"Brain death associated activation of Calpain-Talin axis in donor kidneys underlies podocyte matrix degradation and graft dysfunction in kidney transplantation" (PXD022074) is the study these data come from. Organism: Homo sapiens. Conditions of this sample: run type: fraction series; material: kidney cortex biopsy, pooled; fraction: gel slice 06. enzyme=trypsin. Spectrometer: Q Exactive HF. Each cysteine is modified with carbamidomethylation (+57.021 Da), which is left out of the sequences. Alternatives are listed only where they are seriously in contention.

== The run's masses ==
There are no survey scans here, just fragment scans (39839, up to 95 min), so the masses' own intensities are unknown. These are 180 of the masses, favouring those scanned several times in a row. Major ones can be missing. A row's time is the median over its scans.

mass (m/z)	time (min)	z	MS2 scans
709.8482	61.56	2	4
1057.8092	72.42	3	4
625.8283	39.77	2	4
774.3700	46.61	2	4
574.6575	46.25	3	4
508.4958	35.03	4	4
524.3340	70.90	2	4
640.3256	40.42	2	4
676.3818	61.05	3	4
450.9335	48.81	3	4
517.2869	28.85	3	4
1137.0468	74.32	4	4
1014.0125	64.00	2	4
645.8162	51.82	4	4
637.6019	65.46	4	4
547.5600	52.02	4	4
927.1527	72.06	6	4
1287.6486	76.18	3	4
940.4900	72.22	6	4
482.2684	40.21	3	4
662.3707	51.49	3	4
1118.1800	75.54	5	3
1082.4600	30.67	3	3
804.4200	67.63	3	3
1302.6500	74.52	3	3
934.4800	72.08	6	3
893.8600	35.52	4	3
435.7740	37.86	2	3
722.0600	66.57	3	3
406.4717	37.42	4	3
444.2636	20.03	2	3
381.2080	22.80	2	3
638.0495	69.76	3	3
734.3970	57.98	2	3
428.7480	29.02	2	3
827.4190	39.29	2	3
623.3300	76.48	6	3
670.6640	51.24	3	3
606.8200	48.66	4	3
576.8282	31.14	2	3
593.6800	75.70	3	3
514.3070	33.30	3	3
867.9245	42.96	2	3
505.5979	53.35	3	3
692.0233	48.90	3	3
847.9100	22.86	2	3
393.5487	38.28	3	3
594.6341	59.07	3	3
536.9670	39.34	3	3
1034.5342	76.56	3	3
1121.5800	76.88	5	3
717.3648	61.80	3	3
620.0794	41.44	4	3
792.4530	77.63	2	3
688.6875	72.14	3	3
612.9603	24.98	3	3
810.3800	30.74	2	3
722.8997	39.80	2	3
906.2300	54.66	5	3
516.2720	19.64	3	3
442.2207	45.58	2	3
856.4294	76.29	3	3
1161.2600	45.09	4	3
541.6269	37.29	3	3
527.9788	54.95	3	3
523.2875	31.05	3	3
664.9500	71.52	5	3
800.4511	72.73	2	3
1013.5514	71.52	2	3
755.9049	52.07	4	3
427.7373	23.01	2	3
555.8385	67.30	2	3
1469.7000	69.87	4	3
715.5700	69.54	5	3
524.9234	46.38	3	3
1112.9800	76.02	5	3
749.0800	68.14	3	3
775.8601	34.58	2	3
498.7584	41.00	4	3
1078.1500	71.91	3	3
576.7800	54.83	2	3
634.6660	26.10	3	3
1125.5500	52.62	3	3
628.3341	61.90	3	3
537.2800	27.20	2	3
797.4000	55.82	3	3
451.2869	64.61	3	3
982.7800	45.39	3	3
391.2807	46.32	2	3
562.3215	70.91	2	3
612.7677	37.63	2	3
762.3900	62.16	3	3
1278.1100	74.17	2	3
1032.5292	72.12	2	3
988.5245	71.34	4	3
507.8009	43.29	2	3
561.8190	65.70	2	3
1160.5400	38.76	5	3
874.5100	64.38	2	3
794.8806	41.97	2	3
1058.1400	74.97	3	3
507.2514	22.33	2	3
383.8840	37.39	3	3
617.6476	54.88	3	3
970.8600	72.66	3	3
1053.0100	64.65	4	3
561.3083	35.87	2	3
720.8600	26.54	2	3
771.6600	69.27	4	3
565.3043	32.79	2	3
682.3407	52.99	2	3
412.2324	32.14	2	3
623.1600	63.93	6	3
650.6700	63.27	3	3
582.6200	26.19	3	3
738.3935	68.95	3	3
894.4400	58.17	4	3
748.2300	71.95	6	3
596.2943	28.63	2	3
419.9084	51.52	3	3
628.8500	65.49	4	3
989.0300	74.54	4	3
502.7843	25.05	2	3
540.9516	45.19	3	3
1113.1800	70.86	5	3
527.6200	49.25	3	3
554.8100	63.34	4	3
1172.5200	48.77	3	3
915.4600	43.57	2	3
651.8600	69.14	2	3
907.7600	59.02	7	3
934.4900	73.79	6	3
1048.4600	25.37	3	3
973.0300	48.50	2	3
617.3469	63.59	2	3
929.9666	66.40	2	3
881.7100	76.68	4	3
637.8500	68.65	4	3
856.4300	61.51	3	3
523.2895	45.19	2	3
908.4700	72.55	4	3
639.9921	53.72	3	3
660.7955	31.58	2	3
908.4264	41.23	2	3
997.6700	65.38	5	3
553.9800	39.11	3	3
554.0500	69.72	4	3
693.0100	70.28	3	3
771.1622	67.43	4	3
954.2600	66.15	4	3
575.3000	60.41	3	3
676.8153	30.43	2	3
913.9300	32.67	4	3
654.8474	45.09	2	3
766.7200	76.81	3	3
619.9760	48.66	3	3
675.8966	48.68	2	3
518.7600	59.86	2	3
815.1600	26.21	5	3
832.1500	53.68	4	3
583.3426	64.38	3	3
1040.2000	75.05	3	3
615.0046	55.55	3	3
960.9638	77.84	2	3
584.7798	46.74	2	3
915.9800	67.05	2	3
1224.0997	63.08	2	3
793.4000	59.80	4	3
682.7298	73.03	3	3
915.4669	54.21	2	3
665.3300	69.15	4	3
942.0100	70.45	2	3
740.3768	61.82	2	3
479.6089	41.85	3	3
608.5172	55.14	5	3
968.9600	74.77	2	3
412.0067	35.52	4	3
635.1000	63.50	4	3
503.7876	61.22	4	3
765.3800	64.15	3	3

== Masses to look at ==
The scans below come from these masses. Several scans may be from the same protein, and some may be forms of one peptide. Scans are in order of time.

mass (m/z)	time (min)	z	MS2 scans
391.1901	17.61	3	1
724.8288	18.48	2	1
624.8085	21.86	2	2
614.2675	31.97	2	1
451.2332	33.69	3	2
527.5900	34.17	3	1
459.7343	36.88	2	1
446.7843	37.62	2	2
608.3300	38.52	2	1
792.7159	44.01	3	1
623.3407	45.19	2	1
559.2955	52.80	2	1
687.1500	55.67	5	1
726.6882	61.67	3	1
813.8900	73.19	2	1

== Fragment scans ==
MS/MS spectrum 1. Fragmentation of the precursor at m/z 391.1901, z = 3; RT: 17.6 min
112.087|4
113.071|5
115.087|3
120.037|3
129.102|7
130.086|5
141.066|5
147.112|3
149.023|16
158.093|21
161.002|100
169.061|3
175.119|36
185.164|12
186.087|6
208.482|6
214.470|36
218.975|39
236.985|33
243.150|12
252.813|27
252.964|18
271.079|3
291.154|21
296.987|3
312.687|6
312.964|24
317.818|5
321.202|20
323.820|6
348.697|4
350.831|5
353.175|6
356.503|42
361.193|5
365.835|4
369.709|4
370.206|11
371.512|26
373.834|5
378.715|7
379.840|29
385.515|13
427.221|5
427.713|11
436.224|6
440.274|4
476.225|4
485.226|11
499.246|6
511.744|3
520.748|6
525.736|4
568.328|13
Peak labels:
* 112.087 = immonium R-17
* 158.093 = a2
* 169.061 = b2-17
* 175.119 = y1
* 186.087 = b2
* 243.150 = y4^2+
* 291.154 = y7^3+
* 312.687 = y5-17^2+
* 321.202 = y5^2+
* 353.175 = y9^3+
* 369.709 = y6-18^2+
* 378.715 = y6^2+
* 385.515 = parent-17^3+
* 427.221 = y7-18^2+
* 427.713 = y7-17^2+
* 436.224 = y7^2+
* 485.226 = y8-17^2+
* 520.748 = y9-17^2+
Peptide: NADDDRGPRR
Confidence: 0.99

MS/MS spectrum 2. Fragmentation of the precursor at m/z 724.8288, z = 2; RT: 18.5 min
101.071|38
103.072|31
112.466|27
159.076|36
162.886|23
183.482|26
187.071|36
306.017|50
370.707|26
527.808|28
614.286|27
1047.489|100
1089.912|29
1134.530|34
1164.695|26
Peak labels:
* 101.071 = immonium Q
* 159.076 = a2
* 187.071 = b2
* 1047.489 = y9
* 1134.530 = y10
Peptide: DAQSPDESKTNEK
Confidence: 0.90

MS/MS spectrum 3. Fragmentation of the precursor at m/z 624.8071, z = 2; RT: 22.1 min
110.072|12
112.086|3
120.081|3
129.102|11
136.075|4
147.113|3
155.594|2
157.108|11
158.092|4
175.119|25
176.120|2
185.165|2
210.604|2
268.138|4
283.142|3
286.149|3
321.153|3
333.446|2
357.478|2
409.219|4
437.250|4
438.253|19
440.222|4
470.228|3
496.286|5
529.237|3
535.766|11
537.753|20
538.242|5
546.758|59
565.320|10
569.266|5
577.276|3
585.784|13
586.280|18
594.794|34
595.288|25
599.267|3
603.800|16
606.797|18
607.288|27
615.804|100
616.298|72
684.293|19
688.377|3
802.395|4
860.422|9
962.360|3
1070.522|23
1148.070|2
Peak labels:
* 112.086 = immonium R-17
* 120.081 = immonium F
* 157.108 = y1-18
* 158.092 = y1-17
* 175.119 = y1
* 409.219 = y3
* 440.222 = b4
* 529.237 = b9-17^2+
* 537.753 = b9^2+
* 538.242 = y9-17^2+
* 546.758 = y9^2+
* 565.320 = y4
* 569.266 = b5
* 615.804 = parent-18^2+
* 616.298 = parent-17^2+
* 684.293 = b6
Peptide: RGPEEDRFSR
Confidence: 0.99

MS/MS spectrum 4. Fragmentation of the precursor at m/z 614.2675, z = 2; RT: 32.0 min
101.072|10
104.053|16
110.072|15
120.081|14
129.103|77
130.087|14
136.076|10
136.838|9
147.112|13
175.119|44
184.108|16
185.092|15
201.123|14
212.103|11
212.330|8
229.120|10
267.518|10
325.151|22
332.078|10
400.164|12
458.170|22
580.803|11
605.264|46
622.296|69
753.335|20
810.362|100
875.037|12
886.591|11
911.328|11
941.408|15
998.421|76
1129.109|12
Peak labels:
* 101.072 = a1
* 104.053 = immonium M
* 175.119 = y1
* 212.103 = b2-18
* 400.164 = b4-18
* 458.170 = b5-17
* 605.264 = parent-18^2+
* 622.296 = y6
* 753.335 = y7
* 810.362 = y8
* 941.408 = y9
* 998.421 = y10
Peptide: QTGMGMGSTMAR
Confidence: 0.99

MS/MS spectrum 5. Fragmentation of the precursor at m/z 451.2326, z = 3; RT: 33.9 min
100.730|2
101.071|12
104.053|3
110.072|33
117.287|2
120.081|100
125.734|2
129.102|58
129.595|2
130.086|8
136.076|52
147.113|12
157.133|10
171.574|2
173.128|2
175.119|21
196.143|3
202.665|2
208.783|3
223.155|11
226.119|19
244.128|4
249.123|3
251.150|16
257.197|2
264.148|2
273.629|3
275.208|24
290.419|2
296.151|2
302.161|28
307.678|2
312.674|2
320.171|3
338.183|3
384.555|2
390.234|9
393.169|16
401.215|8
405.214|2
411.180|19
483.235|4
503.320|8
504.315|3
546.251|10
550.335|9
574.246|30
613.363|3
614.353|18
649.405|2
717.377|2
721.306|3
Peak labels:
* 101.071 = immonium Q
* 110.072 = immonium H
* 120.081 = immonium F
* 129.102 = y1-18
* 129.595 = y2-17^2+
* 130.086 = y1-17
* 136.076 = immonium Y
* 147.113 = y1
* 223.155 = a2
* 244.128 = internal-DK
* 251.150 = b2
* 257.197 = y2-18
* 275.208 = y2
* 307.678 = y5-17^2+
* 390.234 = y3
* 393.169 = b3-18
* 411.180 = b3
* 503.320 = y4
* 546.251 = a4
* 574.246 = b4
* 613.363 = y5-18
* 614.353 = y5-17
* 721.306 = b5
Peptide: HICYFQIDKK
Confidence: 0.99

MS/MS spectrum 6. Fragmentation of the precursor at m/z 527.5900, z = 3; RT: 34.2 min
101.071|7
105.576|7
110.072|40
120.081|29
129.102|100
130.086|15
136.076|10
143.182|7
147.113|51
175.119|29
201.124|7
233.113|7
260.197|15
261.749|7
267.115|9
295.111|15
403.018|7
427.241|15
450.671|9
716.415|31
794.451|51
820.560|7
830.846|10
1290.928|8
Peak labels: no ion series assigned
Peptide: unknown

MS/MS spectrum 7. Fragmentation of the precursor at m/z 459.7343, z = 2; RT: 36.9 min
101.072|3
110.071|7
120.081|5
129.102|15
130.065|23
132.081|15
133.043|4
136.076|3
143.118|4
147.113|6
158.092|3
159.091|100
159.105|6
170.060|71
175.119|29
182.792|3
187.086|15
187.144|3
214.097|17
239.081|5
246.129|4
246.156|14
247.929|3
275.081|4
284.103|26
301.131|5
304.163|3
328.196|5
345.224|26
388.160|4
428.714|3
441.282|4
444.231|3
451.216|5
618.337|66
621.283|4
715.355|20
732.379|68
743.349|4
Peak labels:
* 133.043 = immonium C(cam)
* 158.092 = y1-17
* 159.091 = immonium W
* 175.119 = y1
* 246.156 = y2
* 275.081 = internal-NC
* 284.103 = b2-17
* 301.131 = b2
* 328.196 = y3-17
* 345.224 = y3
* 441.282 = y4-17
* 451.216 = parent-17^2+
* 618.337 = y5
* 715.355 = y6-17
* 732.379 = y6
Peptide: WNCLVAR
Confidence: 0.99

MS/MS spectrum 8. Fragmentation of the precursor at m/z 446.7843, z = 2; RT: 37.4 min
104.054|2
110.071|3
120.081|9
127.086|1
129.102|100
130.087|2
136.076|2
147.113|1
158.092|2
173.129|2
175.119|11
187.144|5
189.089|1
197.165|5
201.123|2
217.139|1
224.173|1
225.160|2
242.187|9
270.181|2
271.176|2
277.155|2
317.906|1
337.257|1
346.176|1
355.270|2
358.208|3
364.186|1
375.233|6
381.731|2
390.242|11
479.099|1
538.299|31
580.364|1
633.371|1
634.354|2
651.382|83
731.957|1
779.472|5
Peak labels:
* 136.076 = immonium Y
* 158.092 = y1-17
* 173.129 = internal-SL-28
* 175.119 = y1
* 201.123 = internal-SL
* 224.173 = b2-18
* 225.160 = b2-17
* 242.187 = b2
* 271.176 = y2-17
* 277.155 = internal-LY
* 337.257 = b3-18
* 346.176 = internal-LYS-18
* 355.270 = b3
* 358.208 = y3-17
* 364.186 = internal-LYS
* 375.233 = y3
* 381.731 = y6-17^2+
* 390.242 = y6^2+
* 538.299 = y4
* 633.371 = y5-18
* 634.354 = y5-17
* 651.382 = y5
* 779.472 = y6
Peptide: LKLYSLR
Confidence: 0.99

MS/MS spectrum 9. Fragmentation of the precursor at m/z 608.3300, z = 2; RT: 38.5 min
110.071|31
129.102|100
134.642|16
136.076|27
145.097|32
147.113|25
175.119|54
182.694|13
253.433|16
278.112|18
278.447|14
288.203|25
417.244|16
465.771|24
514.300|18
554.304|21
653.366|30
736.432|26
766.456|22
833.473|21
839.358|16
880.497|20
Peak labels:
* 110.071 = immonium H
* 136.076 = immonium Y
* 145.097 = a2
* 175.119 = y1
* 278.112 = internal-YN
* 288.203 = y2
* 417.244 = y3
* 554.304 = y4
* 653.366 = y5
* 766.456 = y6
* 880.497 = y7
Peptide: TAYNLVHELR
Confidence: 0.99

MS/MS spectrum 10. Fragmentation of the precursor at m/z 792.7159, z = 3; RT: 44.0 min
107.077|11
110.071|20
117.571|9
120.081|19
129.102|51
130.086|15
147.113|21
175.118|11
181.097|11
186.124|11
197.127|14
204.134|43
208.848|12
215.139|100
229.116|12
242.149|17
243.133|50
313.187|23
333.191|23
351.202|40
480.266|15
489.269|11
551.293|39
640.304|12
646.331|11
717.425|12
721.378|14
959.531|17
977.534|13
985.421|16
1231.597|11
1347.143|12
Peak labels:
* 110.071 = immonium H
* 120.081 = immonium F
* 129.102 = y1-18
* 130.086 = y1-17
* 147.113 = y1
* 186.124 = y2-18
* 204.134 = y2
* 215.139 = a2
* 229.116 = internal-LD
* 243.133 = b2
* 333.191 = y3-18
* 351.202 = y3
* 480.266 = b8-18^2+
* 489.269 = b8^2+
* 640.304 = y6
* 959.531 = b8-18
* 977.534 = b8
* 985.421 = y9
Peptide: ELLDLHKQPTSEANCSAMFGK
Confidence: 0.90

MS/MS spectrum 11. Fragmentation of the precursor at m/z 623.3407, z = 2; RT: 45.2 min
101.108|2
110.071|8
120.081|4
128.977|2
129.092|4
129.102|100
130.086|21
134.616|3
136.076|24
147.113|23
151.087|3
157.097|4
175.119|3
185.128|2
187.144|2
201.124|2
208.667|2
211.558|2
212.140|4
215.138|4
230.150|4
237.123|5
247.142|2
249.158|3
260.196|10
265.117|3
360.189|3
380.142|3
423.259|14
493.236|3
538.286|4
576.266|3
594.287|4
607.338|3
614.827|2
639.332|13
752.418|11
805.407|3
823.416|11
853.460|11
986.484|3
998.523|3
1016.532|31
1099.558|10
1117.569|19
Peak labels:
* 101.108 = a1
* 129.102 = y1-18
* 130.086 = y1-17
* 136.076 = immonium Y
* 147.113 = y1
* 187.144 = internal-TL-28
* 212.140 = b2-18
* 215.138 = internal-TL
* 230.150 = b2
* 237.123 = internal-TY-28
* 260.196 = y2
* 265.117 = internal-TY
* 380.142 = internal-TDY
* 423.259 = y3
* 538.286 = y4
* 607.338 = b5
* 614.827 = parent-17^2+
* 639.332 = y5
* 752.418 = y6
* 805.407 = b7-18
* 823.416 = b7
* 853.460 = y7
* 986.484 = b8
* 998.523 = y8-18
* 1016.532 = y8
* 1099.558 = b9
* 1117.569 = y9
Peptide: KTYTLTDYLK
Confidence: 0.99

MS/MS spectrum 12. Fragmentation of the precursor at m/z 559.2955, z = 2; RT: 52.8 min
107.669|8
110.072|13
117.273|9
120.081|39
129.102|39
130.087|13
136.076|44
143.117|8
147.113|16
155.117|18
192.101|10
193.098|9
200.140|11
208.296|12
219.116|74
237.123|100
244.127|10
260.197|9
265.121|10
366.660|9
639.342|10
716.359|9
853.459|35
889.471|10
Compared with scan 11, this peptide measures about 128.09 Da lighter. Recurring here: scan 11's y1, y2, y5 and y7.
Peak labels:
* 129.102 = y1-18
* 130.087 = y1-17
* 136.076 = immonium Y
* 147.113 = y1
* 237.123 = a2
* 260.197 = y2
* 265.121 = b2
* 639.342 = y5
* 853.459 = y7
Peptide: TYTLTDYLK
Confidence: 0.95

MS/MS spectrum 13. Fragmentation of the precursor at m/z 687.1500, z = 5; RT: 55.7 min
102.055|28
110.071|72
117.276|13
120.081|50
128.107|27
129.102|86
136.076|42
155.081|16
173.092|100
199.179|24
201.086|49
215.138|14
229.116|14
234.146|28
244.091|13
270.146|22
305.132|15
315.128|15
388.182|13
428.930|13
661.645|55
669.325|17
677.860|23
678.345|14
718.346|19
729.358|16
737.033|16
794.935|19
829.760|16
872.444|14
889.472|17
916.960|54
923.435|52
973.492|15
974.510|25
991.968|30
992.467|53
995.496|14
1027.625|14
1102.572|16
Peak labels:
* 102.055 = immonium E
* 110.071 = immonium H
* 120.081 = immonium F
* 129.102 = y1-18
* 136.076 = immonium Y
* 173.092 = a2
* 201.086 = b2
* 229.116 = internal-VE
* 234.146 = y2
* 244.091 = internal-EN
* 315.128 = b3
* 661.645 = y18^3+
* 718.346 = b6
* 737.033 = y20^3+
* 872.444 = b15^2+
* 889.472 = y8
* 923.435 = y17^2+
* 991.968 = y18^2+
* 992.467 = y18^2+ isotope
Peptide: AENFKQVEYLLIHGTADDNVHFQQSAQISK at M+1
Confidence: 0.90

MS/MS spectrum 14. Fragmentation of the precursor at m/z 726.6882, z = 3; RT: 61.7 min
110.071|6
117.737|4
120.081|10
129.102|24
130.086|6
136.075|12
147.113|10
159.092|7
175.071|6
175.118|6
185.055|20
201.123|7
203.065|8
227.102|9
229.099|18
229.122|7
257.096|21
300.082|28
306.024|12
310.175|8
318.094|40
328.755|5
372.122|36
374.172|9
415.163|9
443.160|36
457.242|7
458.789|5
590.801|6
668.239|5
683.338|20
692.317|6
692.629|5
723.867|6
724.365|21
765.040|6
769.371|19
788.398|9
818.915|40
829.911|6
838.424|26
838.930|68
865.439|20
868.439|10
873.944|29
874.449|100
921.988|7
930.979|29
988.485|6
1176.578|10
Peak labels:
* 120.081 = immonium F
* 159.092 = immonium W
* 175.071 = a2
* 175.118 = y1
* 185.055 = b2-18
* 203.065 = b2
* 300.082 = b3-18
* 318.094 = b3
* 724.365 = y11^2+
* 788.398 = y12^2+
* 829.911 = y13-18^2+
* 838.930 = y13^2+
* 865.439 = y14-18^2+
* 874.449 = y14^2+
* 921.988 = y15-18^2+
* 930.979 = y15^2+
* 988.485 = y16^2+
* 1176.578 = y9
Peptide: DSDLATQN[+0.9840]RPLWQCFLGR
Confidence: 0.65
Other candidates: DSDLATQNRPLWQ[+0.9840]CFLGR 0.10; DSDLATQ[+0.9840]NRPLWQCFLGR 0.05

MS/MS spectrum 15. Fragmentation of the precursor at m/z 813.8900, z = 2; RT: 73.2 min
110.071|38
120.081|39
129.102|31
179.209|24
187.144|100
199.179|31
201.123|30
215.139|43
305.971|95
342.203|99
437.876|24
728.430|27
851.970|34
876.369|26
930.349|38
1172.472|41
Peak labels:
* 199.179 = a2
* 342.203 = b3
* 930.349 = y6
* 1172.472 = y8
Peptide: LLDILEDYCMWR
Confidence: 0.50

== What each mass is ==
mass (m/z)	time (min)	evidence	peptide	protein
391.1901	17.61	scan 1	NADDDRGPRR	EIF3A
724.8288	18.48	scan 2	DAQSPDESKTNEK	PDS5A
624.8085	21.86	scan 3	RGPEEDRFSR	EIF3A
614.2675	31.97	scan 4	QTGMGMGSTMAR	SLC22A6
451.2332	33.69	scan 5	HICYFQIDKK	DPP4
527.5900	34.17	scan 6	not assigned	-
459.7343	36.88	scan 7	WNCLVAR	DPP4
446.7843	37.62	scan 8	LKLYSLR	DPP4
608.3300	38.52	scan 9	TAYNLVHELR	TRAPPC11
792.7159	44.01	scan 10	ELLDLHKQPTSEANCSAMFGK	PDS5A
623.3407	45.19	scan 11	KTYTLTDYLK	DPP4
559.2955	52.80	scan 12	TYTLTDYLK	DPP4
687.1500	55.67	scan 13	AENFKQVEYLLIHGTADDNVHFQQSAQISK at M+1	DPP4
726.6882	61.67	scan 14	DSDLATQN[+0.9840]RPLWQCFLGR (site uncertain)	PDS5A
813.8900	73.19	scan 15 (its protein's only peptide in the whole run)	LLDILEDYCMWR (only a guess)	SMARCA1, if the peptide is right (rests on one peptide)

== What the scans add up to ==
- Scans 1 and 3: 2 peptides of Eukaryotic translation initiation factor 3 subunit A (EIF3A, Q14152). These scans cover residues 970-979 and 1062-1071 of its 1382 residues.
- Scans 2, 10 and 14: 3 peptides of Sister chromatid cohesion protein PDS5 homolog A (PDS5A, Q29RF7). These scans cover residues 314-331, 518-538 and 1062-1074 of its 1337 residues.
- Scans 5, 7, 8, 11, 12 and 13: 6 peptides of Dipeptidyl peptidase 4 (DPP4, P27487). These scans cover residues 41-50, 55-61, 337-343, 383-392 and 692-721 of its 766 residues.